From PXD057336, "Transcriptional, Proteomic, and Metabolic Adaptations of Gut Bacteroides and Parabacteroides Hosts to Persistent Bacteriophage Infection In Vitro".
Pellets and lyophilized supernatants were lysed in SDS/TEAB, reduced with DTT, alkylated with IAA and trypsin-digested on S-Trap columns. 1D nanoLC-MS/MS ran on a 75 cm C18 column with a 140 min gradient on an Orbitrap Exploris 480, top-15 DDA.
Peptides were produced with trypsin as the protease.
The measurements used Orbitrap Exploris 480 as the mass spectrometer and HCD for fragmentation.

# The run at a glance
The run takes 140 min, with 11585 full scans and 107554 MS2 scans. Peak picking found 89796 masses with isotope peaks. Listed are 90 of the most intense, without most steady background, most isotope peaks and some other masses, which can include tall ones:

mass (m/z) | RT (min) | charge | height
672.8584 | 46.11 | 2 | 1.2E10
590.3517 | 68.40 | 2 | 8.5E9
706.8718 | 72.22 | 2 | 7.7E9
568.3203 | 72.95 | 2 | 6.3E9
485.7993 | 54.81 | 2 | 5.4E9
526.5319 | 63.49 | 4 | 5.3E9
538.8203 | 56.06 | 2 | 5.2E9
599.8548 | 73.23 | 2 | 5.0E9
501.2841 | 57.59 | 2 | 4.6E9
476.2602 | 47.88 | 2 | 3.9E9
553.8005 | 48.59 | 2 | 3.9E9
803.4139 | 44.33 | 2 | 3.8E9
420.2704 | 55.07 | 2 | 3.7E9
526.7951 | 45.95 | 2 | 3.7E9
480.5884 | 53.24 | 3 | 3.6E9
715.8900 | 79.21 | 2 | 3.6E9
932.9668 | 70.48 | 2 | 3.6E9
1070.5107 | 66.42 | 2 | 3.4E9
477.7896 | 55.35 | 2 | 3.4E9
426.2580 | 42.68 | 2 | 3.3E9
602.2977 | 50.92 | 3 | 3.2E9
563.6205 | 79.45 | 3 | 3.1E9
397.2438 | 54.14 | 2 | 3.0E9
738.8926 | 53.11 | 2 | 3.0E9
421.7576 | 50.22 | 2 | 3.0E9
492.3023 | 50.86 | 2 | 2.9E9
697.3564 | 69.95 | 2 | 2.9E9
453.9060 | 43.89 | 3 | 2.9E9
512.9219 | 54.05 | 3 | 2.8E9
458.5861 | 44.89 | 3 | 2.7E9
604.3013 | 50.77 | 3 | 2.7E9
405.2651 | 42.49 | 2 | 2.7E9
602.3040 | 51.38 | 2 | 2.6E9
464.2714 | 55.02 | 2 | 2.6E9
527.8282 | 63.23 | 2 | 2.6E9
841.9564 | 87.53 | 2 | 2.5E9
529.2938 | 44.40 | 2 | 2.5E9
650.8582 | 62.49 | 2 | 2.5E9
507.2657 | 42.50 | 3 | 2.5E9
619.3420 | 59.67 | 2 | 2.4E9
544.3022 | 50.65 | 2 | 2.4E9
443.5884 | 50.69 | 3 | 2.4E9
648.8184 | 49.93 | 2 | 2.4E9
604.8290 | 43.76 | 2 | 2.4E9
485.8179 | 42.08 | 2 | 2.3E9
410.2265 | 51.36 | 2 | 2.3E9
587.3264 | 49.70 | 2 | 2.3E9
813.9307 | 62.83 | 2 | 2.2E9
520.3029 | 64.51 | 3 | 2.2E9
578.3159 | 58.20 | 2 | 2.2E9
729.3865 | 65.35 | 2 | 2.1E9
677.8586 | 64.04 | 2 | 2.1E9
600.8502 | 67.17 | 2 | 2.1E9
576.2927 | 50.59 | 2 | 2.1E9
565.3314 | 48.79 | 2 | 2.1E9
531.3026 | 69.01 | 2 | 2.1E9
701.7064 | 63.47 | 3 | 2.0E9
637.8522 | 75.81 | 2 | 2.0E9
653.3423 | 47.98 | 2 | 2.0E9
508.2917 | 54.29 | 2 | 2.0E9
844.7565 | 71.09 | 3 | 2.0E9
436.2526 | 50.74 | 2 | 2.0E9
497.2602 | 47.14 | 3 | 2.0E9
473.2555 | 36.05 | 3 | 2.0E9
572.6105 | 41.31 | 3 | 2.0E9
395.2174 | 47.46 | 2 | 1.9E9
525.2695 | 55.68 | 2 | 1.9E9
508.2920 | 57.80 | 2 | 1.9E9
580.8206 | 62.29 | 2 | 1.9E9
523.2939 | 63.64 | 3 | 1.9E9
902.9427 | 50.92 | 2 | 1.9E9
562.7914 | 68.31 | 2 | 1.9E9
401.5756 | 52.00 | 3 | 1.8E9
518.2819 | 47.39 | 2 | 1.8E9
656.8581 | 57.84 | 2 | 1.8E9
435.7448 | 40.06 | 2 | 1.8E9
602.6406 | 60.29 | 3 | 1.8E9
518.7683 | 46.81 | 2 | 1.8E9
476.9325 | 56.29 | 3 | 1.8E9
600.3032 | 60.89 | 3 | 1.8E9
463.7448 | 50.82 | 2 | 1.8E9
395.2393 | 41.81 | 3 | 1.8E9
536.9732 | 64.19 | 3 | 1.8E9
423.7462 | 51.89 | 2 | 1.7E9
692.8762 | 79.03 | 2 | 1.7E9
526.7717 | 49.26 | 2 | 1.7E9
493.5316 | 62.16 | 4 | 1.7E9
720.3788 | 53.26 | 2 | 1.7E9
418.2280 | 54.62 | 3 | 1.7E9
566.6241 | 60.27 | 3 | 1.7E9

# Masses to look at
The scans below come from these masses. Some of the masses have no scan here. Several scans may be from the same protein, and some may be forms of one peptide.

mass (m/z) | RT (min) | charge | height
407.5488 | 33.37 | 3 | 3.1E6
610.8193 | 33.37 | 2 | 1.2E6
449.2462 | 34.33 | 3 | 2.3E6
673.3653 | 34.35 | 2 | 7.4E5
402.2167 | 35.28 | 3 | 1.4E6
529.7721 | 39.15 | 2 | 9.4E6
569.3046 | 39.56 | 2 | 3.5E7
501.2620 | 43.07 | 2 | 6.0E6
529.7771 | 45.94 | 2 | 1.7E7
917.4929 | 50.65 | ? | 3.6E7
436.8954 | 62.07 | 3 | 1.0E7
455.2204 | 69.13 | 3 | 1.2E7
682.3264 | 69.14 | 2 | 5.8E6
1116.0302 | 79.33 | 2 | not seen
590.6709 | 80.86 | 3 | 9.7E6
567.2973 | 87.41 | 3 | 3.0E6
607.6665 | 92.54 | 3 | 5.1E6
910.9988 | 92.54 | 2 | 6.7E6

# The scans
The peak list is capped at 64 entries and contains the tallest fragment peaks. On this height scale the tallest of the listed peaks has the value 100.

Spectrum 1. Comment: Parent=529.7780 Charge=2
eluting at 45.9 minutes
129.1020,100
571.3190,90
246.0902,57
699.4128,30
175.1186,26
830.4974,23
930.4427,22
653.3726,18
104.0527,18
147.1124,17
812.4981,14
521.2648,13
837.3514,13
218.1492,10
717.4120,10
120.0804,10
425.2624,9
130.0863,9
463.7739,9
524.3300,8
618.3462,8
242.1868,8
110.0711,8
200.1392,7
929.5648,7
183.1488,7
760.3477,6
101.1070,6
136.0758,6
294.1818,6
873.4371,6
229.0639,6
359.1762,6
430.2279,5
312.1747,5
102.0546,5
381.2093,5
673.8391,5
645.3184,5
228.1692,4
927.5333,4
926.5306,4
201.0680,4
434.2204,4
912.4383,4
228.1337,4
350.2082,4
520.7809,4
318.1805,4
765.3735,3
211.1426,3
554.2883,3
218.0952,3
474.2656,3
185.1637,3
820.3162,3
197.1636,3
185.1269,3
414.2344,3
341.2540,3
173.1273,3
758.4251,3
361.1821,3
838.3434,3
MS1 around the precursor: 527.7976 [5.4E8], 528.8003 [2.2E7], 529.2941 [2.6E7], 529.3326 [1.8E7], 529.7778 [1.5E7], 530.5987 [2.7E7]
Peak labels:
147.1124 → y1
294.1818 → y2
381.2093 → y3
645.3184 → y5
760.3477 → y6
873.4371 → y7
930.4427 → y8
414.2344 → b4
765.3735 → b7
912.4383 → b8
129.1020 → y1-H2O
130.0863 → y1-NH3
101.1070 → a1
520.7809 → prec-H2O++
521.2648 → prec-NH3++
120.0804 → Imm-F
136.0758 → Imm-Y
Best hit: KGLDTYSFK - secure
Likely also present: MNIKPLADR, 2+, precursor 529.29. Ions: y1 175.1186, b2 246.0902, y3 361.1821, y4 474.2656, y5 571.3190, y6 699.4128, y7 812.4981, y8 926.5306

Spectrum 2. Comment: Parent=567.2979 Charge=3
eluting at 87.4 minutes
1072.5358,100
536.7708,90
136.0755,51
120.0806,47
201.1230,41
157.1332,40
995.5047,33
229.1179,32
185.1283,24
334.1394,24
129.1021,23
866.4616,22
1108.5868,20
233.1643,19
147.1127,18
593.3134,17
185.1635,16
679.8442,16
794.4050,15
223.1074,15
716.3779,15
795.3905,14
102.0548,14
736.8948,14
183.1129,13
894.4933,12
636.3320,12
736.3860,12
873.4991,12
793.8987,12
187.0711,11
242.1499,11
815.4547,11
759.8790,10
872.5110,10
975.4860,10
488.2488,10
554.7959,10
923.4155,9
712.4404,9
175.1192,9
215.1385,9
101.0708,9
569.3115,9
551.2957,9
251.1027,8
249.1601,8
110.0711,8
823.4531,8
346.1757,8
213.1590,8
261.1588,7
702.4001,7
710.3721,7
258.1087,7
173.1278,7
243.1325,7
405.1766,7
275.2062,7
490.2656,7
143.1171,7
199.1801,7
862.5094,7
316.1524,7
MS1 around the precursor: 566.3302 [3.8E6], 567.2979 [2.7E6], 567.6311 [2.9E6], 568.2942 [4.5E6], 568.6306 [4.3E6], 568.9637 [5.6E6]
Peak labels:
147.1127 → y1
275.2062 → y2
866.4616 → y7
995.5047 → y8
1108.5868 → y9
554.7959 → y9++
636.3320 → y10++
679.8442 → y11++
736.3860 → y12++
793.8987 → y13++
229.1179 → b2
129.1021 → y1-H2O
201.1230 → a2
316.1524 → internal DLS
102.0548 → Imm-E
120.0806 → Imm-F
136.0755 → Imm-Y
794.4050 → y13++ isotope
Best hit: LDLSYLESDEFLKK - secure
Likely also present: IAGEFLPC(cam)VFHVSAR, 3+, precursor 568.29. Ions: y1 175.1192, b2 185.1283, b3 242.1499, y5 569.3115, y6 716.3779, y7 815.4547, y8 975.4860, y9 1072.5358

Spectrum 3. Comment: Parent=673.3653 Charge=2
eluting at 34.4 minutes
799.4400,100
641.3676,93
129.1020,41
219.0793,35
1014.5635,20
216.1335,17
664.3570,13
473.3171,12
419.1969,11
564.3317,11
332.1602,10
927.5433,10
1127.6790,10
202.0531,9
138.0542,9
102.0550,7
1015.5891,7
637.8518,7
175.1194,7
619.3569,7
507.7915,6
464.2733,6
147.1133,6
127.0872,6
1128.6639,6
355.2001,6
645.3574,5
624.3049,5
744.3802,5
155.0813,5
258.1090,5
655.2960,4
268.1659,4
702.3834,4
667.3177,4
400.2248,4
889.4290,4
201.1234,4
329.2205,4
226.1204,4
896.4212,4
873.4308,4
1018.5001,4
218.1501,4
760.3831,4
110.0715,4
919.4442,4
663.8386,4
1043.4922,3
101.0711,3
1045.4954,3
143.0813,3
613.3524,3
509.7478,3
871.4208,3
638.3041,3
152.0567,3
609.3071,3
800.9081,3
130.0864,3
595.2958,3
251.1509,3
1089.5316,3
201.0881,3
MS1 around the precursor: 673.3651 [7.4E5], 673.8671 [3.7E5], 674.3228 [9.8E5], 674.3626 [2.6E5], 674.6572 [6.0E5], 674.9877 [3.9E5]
Peak labels:
175.1194 → y1
473.3171 → y4
645.3574 → y6
702.3834 → y7
799.4400 → y8
400.2248 → y8++
927.5433 → y9
464.2733 → y9++
1014.5635 → y10
507.7915 → y10++
564.3317 → y11++
637.8518 → y12++
219.0793 → b2
332.1602 → b3
419.1969 → b4
873.4308 → b9
155.0813 → b2-CH4SO
268.1659 → b3-CH4SO
355.2001 → b4-CH4SO
641.3676 → prec-CH4SO++
664.3570 → prec-H2O++
201.1234 → internal IS
216.1335 → internal SK
329.2205 → internal ISK
Best hit: AM(ox)ISKPGGDKIGR - secure

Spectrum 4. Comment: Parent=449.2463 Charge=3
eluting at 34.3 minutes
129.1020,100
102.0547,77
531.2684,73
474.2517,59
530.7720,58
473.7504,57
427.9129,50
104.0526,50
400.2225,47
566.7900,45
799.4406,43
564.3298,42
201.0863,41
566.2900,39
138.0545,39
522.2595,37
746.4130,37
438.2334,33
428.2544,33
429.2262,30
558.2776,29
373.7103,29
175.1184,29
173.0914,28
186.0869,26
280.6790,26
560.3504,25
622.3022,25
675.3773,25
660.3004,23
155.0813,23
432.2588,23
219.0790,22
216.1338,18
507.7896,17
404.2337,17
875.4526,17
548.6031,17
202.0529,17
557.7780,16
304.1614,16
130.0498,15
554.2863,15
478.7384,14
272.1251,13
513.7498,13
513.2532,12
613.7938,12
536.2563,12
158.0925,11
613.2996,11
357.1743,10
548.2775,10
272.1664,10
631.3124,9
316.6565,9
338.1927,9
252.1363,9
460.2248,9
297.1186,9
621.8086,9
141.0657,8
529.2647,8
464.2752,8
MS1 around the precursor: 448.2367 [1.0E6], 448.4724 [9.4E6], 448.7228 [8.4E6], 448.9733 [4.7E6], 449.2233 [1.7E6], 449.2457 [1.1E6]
The same neutral mass as scan 3, in a different charge state and at about the same time. Recurring here: scan 3's b2, y1, y8, y8++, y9++, y10++ and y11++.
Peak labels:
175.1184 → y1
799.4406 → y8
400.2225 → y8++
464.2752 → y9++
507.7896 → y10++
564.3298 → y11++
219.0790 → b2
158.0925 → y1-NH3
155.0813 → b2-CH4SO
427.9129 → prec-CH4SO+++
104.0526 → Imm-M
Best hit: AM(ox)ISKPGGDKIGR - probable

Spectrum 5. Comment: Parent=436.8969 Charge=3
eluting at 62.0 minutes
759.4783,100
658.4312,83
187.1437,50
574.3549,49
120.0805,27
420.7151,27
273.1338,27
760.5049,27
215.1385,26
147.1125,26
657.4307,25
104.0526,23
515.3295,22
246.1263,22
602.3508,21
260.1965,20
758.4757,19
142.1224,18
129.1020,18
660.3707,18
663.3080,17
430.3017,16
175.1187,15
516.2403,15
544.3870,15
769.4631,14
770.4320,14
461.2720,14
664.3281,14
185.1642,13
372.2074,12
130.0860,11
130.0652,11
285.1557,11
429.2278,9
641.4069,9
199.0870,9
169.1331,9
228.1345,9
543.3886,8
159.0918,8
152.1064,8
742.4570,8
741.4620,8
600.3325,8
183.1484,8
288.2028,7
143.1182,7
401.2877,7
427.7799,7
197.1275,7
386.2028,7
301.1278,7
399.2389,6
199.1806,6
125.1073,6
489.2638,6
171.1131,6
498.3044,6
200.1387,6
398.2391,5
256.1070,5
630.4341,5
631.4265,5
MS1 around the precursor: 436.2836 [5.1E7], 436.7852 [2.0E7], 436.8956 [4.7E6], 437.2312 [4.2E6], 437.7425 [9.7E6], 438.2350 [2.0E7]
Peak labels:
175.1187 → y1
288.2028 → y2
401.2877 → y3
515.3295 → y4
516.2403 → b4
663.3080 → b5
498.3044 → y4-NH3
104.0526 → Imm-M
120.0805 → Imm-F
Best hit: TREEFMNLIR - probable

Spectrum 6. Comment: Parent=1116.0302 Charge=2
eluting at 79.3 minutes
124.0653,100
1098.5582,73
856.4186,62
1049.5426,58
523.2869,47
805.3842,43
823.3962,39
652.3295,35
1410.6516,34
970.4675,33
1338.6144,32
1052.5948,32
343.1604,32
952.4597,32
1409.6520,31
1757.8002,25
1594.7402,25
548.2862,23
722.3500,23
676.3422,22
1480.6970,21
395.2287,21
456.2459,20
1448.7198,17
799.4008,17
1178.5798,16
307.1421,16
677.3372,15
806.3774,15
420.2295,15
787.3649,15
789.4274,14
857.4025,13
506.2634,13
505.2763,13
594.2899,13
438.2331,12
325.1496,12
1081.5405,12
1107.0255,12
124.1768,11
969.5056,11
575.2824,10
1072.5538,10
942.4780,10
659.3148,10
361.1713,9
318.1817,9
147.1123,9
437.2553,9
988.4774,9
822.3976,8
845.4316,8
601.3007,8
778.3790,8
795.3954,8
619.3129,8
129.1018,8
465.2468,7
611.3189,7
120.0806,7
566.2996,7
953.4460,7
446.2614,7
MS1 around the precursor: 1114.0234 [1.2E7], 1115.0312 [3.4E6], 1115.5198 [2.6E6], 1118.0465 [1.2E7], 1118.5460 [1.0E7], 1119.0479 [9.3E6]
Peak labels:
147.1123 → y1
307.1421 → y2
420.2295 → y3
548.2862 → y4
676.3422 → y5
789.4274 → y6
1049.5426 → y8
1178.5798 → y9
1338.6144 → y10
1409.6520 → y11
1480.6970 → y12
1594.7402 → y13
1757.8002 → y14
361.1713 → b4
822.3976 → b8
129.1018 → y1-H2O
659.3148 → y5-NH3
343.1604 → b4-H2O
456.2459 → b5-H2O
619.3129 → b6-H2O
1107.0255 → prec-H2O++
1410.6516 → y11 isotope
Best hit: GTTTIYNAAC(cam)EPYLQQLC(cam)K - secure

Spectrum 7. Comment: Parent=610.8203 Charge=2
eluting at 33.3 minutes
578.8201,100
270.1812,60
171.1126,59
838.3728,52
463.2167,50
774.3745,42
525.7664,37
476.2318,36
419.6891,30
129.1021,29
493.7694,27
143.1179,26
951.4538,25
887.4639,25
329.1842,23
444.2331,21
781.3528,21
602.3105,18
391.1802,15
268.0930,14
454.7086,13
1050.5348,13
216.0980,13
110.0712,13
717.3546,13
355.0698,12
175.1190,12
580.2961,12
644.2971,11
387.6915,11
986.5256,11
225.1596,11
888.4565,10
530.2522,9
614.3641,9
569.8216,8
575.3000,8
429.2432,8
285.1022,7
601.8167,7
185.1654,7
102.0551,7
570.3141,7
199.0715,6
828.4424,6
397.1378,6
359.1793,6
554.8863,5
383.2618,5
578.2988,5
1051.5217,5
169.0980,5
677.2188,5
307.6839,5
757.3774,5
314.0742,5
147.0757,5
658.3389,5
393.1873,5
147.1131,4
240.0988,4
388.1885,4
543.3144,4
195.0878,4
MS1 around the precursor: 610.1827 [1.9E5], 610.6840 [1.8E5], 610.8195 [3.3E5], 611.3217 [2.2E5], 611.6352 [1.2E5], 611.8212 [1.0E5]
Peak labels:
175.1190 → y1
393.1873 → y3
530.2522 → y4
644.2971 → y5
781.3528 → y6
391.1802 → y6++
838.3728 → y7
419.6891 → y7++
951.4538 → y8
476.2318 → y8++
1050.5348 → y9
525.7664 → y9++
575.3000 → y10++
171.1126 → b2
270.1812 → b3
383.2618 → b4
828.4424 → b8
580.2961 → y5-CH4SO
717.3546 → y6-CH4SO
359.1793 → y6-CH4SO++
774.3745 → y7-CH4SO
387.6915 → y7-CH4SO++
887.4639 → y8-CH4SO
444.2331 → y8-CH4SO++
986.5256 → y9-CH4SO
493.7694 → y9-CH4SO++
143.1179 → a2
578.8201 → prec-CH4SO++
601.8167 → prec-H2O++
602.3105 → prec-NH3++
195.0878 → internal GH
110.0712 → Imm-H
Best hit: AVVIGHNHAM(ox)R - secure

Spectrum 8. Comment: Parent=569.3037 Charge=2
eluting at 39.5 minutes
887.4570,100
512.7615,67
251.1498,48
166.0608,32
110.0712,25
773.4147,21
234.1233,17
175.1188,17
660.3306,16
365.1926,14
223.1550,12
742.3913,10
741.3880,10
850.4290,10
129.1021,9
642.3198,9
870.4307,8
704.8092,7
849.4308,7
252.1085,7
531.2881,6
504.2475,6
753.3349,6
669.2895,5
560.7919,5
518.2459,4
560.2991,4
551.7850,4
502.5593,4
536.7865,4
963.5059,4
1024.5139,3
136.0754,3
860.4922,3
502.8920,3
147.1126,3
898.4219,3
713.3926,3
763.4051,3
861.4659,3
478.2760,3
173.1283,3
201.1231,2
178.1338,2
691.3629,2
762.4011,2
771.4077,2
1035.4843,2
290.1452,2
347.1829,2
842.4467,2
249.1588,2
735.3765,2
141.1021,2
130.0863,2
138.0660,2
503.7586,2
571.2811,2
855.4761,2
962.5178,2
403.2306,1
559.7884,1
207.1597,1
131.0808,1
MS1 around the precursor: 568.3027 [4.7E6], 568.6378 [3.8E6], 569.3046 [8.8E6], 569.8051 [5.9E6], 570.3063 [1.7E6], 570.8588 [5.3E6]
Peak labels:
175.1188 → y1
290.1452 → y2
403.2306 → y3
531.2881 → y4
660.3306 → y5
773.4147 → y6
887.4570 → y7
1024.5139 → y8
512.7615 → y8++
251.1498 → b2
365.1926 → b3
478.2760 → b4
735.3765 → b6
642.3198 → y5-H2O
870.4307 → y7-NH3
503.7586 → y8-H2O++
504.2475 → y8-NH3++
347.1829 → b3-H2O
223.1550 → a2
560.2991 → prec-H2O++
560.7919 → prec-NH3++
252.1085 → internal HN
110.0712 → Imm-H
Best hit: IHNIEQIDR - secure
Likely also present: VRGEEAVISADDSKVK, 3+, precursor 568.30. Ions: y1 147.1126, b5 571.2811, y6 691.3629, b7 741.3880, y7 762.4011, y8 849.4308, y9 962.5178

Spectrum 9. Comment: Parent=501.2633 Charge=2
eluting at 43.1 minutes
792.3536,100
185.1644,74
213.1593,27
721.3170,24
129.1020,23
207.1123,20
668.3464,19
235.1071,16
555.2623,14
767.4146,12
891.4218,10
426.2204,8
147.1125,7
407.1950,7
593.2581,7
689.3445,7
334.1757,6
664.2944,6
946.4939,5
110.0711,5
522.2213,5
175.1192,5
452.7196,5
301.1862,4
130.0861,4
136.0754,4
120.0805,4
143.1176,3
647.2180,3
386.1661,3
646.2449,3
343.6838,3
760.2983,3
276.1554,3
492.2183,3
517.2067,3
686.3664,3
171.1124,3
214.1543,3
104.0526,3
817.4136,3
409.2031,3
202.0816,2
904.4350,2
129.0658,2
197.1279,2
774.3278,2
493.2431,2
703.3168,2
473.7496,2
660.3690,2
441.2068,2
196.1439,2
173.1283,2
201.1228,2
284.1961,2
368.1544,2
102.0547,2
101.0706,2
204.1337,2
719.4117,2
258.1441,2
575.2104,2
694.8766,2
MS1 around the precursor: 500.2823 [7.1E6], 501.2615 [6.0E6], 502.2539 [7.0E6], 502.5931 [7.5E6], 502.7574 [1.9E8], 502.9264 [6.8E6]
Peak labels:
175.1192 → y1
426.2204 → y4
555.2623 → y5
668.3464 → y6
767.4146 → y7
235.1071 → b2
334.1757 → b3
207.1123 → a2
102.0547 → Imm-E
110.0711 → Imm-H
120.0805 → Imm-F
Best hit: SFVIEGGHR - secure

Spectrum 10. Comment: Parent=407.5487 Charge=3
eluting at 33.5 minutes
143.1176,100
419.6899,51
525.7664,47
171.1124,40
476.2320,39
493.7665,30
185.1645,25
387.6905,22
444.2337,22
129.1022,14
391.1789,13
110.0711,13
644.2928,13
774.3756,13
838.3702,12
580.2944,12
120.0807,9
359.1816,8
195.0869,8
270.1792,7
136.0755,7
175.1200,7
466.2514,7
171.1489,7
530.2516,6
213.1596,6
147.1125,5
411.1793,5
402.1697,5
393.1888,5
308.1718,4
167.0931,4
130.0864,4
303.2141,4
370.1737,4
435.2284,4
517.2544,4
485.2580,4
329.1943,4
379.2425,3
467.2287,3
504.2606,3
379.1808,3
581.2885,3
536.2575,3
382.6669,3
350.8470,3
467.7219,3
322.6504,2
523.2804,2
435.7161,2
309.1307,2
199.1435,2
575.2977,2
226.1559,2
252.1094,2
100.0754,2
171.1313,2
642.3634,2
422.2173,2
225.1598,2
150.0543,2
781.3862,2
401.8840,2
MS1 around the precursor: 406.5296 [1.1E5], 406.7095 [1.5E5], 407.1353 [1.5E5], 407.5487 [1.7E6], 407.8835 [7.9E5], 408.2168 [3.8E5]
Same neutral mass as scan 7, in a different charge state and at about the same time. Recurring here: scan 7's y4, y5, y6++, y7, y7++, y8++, y9++ and y10++.
Peak labels:
175.1200 → y1
393.1888 → y3
530.2516 → y4
644.2928 → y5
322.6504 → y5++
391.1789 → y6++
838.3702 → y7
419.6899 → y7++
476.2320 → y8++
525.7664 → y9++
350.8470 → y9+++
575.2977 → y10++
171.1124 → b2
270.1792 → b3
329.1943 → y3-CH4SO
466.2514 → y4-CH4SO
580.2944 → y5-CH4SO
359.1816 → y6-CH4SO++
382.6669 → y6-NH3++
774.3756 → y7-CH4SO
387.6905 → y7-CH4SO++
411.1793 → y7-NH3++
444.2337 → y8-CH4SO++
467.7219 → y8-NH3++
493.7665 → y9-CH4SO++
517.2544 → y9-NH3++
143.1176 → a2
167.0931 → internal GH-CO
171.1489 → internal VV-CO
185.1645 → internal VI-CO
195.0869 → internal GH
199.1435 → internal VV
213.1596 → internal VI
252.1094 → internal HN
308.1718 → internal IGH
309.1307 → internal GHN
422.2173 → internal IGHN
110.0711 → Imm-H
Best hit: AVVIGHNHAM(ox)R - secure

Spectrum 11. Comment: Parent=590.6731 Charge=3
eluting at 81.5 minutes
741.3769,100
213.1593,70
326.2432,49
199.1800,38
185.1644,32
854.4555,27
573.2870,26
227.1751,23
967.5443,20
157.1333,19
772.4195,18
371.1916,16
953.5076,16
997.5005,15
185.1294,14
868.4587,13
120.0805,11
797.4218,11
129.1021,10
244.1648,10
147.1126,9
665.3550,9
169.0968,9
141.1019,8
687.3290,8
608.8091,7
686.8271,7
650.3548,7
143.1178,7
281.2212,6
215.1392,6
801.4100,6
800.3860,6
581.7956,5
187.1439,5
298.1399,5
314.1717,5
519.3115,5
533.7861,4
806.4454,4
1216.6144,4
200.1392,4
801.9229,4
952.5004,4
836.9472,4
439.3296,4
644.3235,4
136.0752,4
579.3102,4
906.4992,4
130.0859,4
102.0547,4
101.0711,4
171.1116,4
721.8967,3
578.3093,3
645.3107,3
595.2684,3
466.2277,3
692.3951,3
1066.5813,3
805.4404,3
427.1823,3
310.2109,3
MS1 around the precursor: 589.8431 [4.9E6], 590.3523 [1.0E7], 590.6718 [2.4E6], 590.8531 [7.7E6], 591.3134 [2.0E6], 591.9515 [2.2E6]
Peak labels:
147.1126 → y1
187.1439 → y3++
1216.6144 → y11
608.8091 → y11++
665.3550 → y12++
721.8967 → y13++
772.4195 → y14++
227.1751 → b2
129.1021 → y1-H2O
130.0859 → y1-NH3
310.2109 → b3-H2O
199.1800 → a2
102.0547 → Imm-E
Best hit: IITLLGEDAEREGLLK - probable
Likely also present: VLILPAPAEEK, 2+, precursor 590.35. Ions: b2 213.1593, b3 326.2432, b4 439.3296, y5 573.2870, y6 644.3235, y7 741.3769, y8 854.4555, y9 967.5443

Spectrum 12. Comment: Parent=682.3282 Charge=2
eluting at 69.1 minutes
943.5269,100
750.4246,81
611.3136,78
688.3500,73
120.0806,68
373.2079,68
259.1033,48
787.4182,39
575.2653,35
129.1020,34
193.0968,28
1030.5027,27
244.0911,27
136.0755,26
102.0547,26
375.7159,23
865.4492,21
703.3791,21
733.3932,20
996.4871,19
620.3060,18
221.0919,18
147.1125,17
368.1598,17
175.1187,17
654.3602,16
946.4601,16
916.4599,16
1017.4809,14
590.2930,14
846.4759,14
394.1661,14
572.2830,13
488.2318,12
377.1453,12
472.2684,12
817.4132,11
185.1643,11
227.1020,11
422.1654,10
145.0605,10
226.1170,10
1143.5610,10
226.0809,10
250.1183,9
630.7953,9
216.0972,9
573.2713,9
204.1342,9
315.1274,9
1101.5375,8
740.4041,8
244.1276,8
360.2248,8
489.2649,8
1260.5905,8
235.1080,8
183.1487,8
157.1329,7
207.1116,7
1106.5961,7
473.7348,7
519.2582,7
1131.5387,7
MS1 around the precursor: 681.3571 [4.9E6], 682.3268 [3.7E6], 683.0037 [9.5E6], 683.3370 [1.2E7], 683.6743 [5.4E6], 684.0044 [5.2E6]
Peak labels:
175.1187 → y1
750.4246 → y6
375.7159 → y6++
865.4492 → y7
996.4871 → y8
1143.5610 → y9
572.2830 → y9++
221.0919 → b2
368.1598 → b3
733.3932 → y6-NH3
193.0968 → a2
102.0547 → Imm-E
120.0806 → Imm-F
136.0755 → Imm-Y
Best hit: GYFMDPHEVLR - secure
Likely also present: DKFQAINEANEVLSDPEK, 3+, precursor 683.00. Ions: y1 147.1125, b2 244.1276, y3 373.2079, y4 488.2318, b4 519.2582, y5 575.2653, b5 590.2930, y6 688.3500, b6 703.3791, y7 787.4182, b7 817.4132, y8 916.4599, b8 946.4601, y9 1030.5027, y10 1101.5375, b10 1131.5387, b11 1260.5905

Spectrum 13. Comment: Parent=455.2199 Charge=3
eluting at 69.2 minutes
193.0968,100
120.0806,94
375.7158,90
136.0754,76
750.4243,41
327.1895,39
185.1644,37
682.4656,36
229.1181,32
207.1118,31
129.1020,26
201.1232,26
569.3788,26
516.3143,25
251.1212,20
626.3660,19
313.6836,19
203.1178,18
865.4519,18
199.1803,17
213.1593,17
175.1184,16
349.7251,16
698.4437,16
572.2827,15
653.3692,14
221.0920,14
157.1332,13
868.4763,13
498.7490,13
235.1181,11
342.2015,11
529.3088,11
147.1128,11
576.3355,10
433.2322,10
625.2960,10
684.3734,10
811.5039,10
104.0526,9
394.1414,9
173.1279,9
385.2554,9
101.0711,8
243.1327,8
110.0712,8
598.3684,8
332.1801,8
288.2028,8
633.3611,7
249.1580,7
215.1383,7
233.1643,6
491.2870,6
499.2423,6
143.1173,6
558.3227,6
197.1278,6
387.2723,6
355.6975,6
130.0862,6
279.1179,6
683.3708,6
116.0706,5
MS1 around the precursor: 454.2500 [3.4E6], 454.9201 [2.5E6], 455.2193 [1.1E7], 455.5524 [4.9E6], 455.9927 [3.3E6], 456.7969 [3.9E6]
The same neutral mass as scan 12, in a different charge state and at about the same time. Recurring here: that scan's b2, y1, y6, y6++, y7 and y9++.
Peak labels:
175.1184 → y1
288.2028 → y2
387.2723 → y3
516.3143 → y4
653.3692 → y5
327.1895 → y5++
750.4243 → y6
375.7158 → y6++
865.4519 → y7
433.2322 → y7++
498.7490 → y8++
572.2827 → y9++
221.0920 → b2
193.0968 → a2
185.1644 → internal VL-CO
201.1232 → internal EV-CO
213.1593 → internal VL
229.1181 → internal EV
235.1181 → internal PH
251.1212 → internal FM-CO
279.1179 → internal FM
342.2015 → internal EVL
394.1414 → internal FMD
104.0526 → Imm-M
110.0712 → Imm-H
120.0806 → Imm-F
136.0754 → Imm-Y
Best hit: GYFMDPHEVLR - secure

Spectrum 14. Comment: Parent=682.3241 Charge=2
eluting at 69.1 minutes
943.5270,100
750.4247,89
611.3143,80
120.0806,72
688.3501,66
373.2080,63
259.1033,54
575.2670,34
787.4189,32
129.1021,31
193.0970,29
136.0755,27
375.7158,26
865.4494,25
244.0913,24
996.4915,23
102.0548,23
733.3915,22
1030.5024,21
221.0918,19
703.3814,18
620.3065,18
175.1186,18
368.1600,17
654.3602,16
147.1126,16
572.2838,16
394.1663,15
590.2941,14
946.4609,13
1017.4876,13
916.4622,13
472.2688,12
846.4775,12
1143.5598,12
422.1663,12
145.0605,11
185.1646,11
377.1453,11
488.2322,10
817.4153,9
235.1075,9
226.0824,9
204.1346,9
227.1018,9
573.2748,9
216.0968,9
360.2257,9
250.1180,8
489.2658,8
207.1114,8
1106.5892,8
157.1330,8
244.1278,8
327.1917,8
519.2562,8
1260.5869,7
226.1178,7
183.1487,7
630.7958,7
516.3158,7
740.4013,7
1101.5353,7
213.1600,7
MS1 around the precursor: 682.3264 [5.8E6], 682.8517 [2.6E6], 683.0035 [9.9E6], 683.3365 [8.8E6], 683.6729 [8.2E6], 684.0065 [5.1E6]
Same neutral mass as scan 13, in a different charge state and at about the same time. The peaks in common include that scan's b2, y1, y4, y5++, y6, y6++, y7 and y9++.
Peak labels:
175.1186 → y1
516.3158 → y4
327.1917 → y5++
750.4247 → y6
375.7158 → y6++
865.4494 → y7
996.4915 → y8
1143.5598 → y9
572.2838 → y9++
221.0918 → b2
368.1600 → b3
733.3915 → y6-NH3
193.0970 → a2
102.0548 → Imm-E
120.0806 → Imm-F
136.0755 → Imm-Y
Best hit: GYFMDPHEVLR - secure
Likely also present: DKFQAINEANEVLSDPEK, 3+, precursor 683.00. Ions: y1 147.1126, b2 244.1278, y3 373.2080, y4 488.2322, b4 519.2562, y5 575.2670, b5 590.2941, y6 688.3501, b6 703.3814, y7 787.4189, b7 817.4153, y8 916.4622, b8 946.4609, y9 1030.5024, y10 1101.5353, b11 1260.5869

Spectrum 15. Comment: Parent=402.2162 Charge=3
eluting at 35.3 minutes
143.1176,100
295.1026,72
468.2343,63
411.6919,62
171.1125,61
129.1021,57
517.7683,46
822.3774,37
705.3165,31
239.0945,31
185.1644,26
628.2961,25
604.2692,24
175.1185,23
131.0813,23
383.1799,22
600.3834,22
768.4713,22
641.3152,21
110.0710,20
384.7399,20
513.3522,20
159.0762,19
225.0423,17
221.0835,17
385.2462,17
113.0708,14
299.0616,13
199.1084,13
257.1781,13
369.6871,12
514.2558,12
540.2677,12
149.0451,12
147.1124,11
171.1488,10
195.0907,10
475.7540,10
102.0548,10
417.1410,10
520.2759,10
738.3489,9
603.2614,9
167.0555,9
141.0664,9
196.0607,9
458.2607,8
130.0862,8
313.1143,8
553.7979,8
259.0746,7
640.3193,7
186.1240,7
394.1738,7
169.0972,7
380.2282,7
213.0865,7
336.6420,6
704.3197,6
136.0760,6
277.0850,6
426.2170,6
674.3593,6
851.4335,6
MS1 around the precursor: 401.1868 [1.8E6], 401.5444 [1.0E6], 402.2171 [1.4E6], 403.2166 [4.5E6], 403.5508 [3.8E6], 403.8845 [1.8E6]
Relative to scan 10, the neutral mass is about 16.00 Da lighter. Recurring here: that scan's b2 and y1. Moved by the same mass, divided by the ion's charge: scan 10's y4 to 514.2558, y5 to 628.2961, y6++ to 383.1799, y7 to 822.3774, y7++ to 411.6919.
Peak labels:
175.1185 → y1
514.2558 → y4
628.2961 → y5
383.1799 → y6++
822.3774 → y7
411.6919 → y7++
468.2343 → y8++
517.7683 → y9++
171.1125 → b2
674.3593 → b7-NH3
143.1176 → a2
110.0710 → Imm-H
Best hit: AVVIGHNHAMR - secure

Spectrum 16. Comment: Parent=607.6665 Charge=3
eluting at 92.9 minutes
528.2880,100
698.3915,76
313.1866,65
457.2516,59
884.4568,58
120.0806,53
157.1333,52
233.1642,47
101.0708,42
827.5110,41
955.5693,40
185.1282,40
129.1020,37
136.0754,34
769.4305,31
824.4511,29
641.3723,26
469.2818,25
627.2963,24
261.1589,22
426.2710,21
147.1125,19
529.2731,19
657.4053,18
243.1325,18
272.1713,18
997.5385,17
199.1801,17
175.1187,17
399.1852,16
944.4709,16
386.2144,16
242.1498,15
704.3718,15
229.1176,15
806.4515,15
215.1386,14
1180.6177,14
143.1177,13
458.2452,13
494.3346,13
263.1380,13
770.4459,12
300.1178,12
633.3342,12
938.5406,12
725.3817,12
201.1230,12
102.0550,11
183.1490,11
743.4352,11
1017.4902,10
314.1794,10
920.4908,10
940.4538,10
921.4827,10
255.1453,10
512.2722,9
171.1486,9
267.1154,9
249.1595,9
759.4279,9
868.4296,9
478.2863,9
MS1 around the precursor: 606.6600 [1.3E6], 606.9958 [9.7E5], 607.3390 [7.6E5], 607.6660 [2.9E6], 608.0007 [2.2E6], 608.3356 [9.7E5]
Peak labels:
175.1187 → y1
272.1713 → y2
386.2144 → y3
457.2516 → y4
528.2880 → y5
641.3723 → y6
698.3915 → y7
769.4305 → y8
884.4568 → y9
997.5385 → y10
185.1282 → b2
313.1866 → b3
426.2710 → b4
725.3817 → b7
824.4511 → b8
1180.6177 → b12
255.1453 → y2-NH3
157.1333 → a2
201.1230 → internal ID-CO
229.1176 → internal ID
242.1498 → internal IQ
300.1178 → internal PSD
399.1852 → internal PSDV
512.2722 → internal PSDVI
627.2963 → internal PSDVID
101.0708 → Imm-Q
Best hit: AIQLPSDVIDAGLAANPR - secure

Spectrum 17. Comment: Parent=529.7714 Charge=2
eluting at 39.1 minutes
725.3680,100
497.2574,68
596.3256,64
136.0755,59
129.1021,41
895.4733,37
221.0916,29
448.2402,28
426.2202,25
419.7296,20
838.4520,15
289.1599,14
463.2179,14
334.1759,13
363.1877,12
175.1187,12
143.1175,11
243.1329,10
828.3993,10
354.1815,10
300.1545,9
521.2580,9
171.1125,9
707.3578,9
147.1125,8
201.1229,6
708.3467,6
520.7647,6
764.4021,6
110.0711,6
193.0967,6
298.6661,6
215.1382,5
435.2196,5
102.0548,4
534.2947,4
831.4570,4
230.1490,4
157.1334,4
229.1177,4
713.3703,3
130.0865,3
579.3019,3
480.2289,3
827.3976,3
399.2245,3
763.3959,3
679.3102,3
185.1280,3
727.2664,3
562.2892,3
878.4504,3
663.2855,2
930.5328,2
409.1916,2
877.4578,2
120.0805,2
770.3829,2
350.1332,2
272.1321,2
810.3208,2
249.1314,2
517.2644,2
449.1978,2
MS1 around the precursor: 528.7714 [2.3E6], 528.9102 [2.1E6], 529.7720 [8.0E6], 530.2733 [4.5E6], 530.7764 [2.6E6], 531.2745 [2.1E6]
Peak labels:
175.1187 → y1
289.1599 → y2
426.2202 → y3
497.2574 → y4
249.1314 → y4++
596.3256 → y5
298.6661 → y5++
725.3680 → y6
363.1877 → y6++
838.4520 → y7
419.7296 → y7++
895.4733 → y8
448.2402 → y8++
221.0916 → b2
334.1759 → b3
463.2179 → b4
562.2892 → b5
770.3829 → b7
272.1321 → y2-NH3
409.1916 → y3-NH3
480.2289 → y4-NH3
579.3019 → y5-NH3
707.3578 → y6-H2O
708.3467 → y6-NH3
354.1815 → y6-H2O++
877.4578 → y8-H2O
878.4504 → y8-NH3
193.0967 → a2
534.2947 → a5
520.7647 → prec-H2O++
521.2580 → prec-NH3++
143.1175 → internal GI-CO
171.1125 → internal GI
201.1229 → internal EV-CO
215.1382 → internal IE-CO
229.1177 → internal EV
243.1329 → internal IE
300.1545 → internal GIE
399.2245 → internal GIEV
102.0548 → Imm-E
110.0711 → Imm-H
136.0755 → Imm-Y
Best hit: YGIEVAHNR - secure

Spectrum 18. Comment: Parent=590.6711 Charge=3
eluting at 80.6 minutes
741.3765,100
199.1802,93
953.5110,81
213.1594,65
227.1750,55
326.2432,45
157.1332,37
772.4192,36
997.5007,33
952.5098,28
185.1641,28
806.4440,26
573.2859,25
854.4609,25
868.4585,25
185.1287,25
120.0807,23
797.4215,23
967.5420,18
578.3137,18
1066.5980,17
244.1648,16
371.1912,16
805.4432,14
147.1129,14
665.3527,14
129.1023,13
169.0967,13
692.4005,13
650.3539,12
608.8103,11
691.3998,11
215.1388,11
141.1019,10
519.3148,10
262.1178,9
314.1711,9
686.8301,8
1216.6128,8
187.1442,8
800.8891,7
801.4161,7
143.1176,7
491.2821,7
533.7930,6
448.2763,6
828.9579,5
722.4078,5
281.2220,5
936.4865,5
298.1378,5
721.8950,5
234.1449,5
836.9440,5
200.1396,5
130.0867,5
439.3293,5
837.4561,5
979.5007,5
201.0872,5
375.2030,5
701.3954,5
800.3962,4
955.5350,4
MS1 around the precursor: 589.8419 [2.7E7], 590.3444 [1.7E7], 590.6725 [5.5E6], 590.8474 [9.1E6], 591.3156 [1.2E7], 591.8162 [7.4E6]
The same precursor as scan 11. The peaks in common include that scan's b2, y1, y3++, y11, y11++, y12++, y13++ and y14++.
Peak labels:
147.1129 → y1
187.1442 → y3++
1216.6128 → y11
608.8103 → y11++
665.3527 → y12++
721.8950 → y13++
772.4192 → y14++
828.9579 → y15++
227.1750 → b2
129.1023 → y1-H2O
130.0867 → y1-NH3
199.1802 → a2
Best hit: IITLLGEDAEREGLLK - probable
Likely also present: ALEAFMASITK, 2+, precursor 591.31. Ions: b2 185.1287, b3 314.1711, y4 448.2763, y5 519.3148, y6 650.3539, y7 797.4215, y8 868.4585, y9 997.5007

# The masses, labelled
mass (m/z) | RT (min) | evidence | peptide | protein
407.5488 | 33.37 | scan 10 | AVVIGHNHAM(ox)R | murA
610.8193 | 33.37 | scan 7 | AVVIGHNHAM(ox)R | murA
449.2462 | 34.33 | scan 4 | AM(ox)ISKPGGDKIGR | murA
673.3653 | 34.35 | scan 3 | AM(ox)ISKPGGDKIGR | murA
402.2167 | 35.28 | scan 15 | AVVIGHNHAMR | murA
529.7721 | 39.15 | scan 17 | YGIEVAHNR | SusD family protein (A0A6N2R4E4)
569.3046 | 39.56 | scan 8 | IHNIEQIDR | murA
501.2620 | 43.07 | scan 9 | SFVIEGGHR | murA
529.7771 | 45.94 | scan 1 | KGLDTYSFK | murA
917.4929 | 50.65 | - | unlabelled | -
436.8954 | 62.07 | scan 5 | TREEFMNLIR | folE
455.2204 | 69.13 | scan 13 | GYFMDPHEVLR | folE
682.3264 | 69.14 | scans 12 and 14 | GYFMDPHEVLR | folE
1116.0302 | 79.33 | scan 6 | GTTTIYNAAC(cam)EPYLQQLC(cam)K | murA
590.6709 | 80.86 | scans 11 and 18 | IITLLGEDAEREGLLK | folE
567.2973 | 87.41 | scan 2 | LDLSYLESDEFLKK | murA
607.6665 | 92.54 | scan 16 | AIQLPSDVIDAGLAANPR | SusD family protein (A0A6N2R4E4)
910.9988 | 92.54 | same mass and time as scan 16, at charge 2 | AIQLPSDVIDAGLAANPR | SusD family protein (A0A6N2R4E4)

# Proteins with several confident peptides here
- Scans 1, 2, 3, 4, 6, 7, 8, 9, 10 and 15: 7 peptides of UDP-N-acetylglucosamine 1-carboxyvinyltransferase (murA, A0A3E4KQD1, Bacteroides intestinalis). These scans cover residues 3-11, 67-75, 79-92, 113-125, 185-203, 367-377 and 407-415 of its 434 residues.
- Scans 5, 11, 12, 13, 14 and 18: 3 peptides of GTP cyclohydrolase 1 (folE, A0A139LST1, Bacteroides intestinalis). These scans cover residues 22-37, 52-62 and 183-192 of its 197 residues.
- Scans 16 and 17: 2 peptides of SusD family protein (BILFYP9_00445, A0A6N2R4E4, Bacteroides intestinalis). These scans cover residues 493-501 and 517-534 of its 534 residues.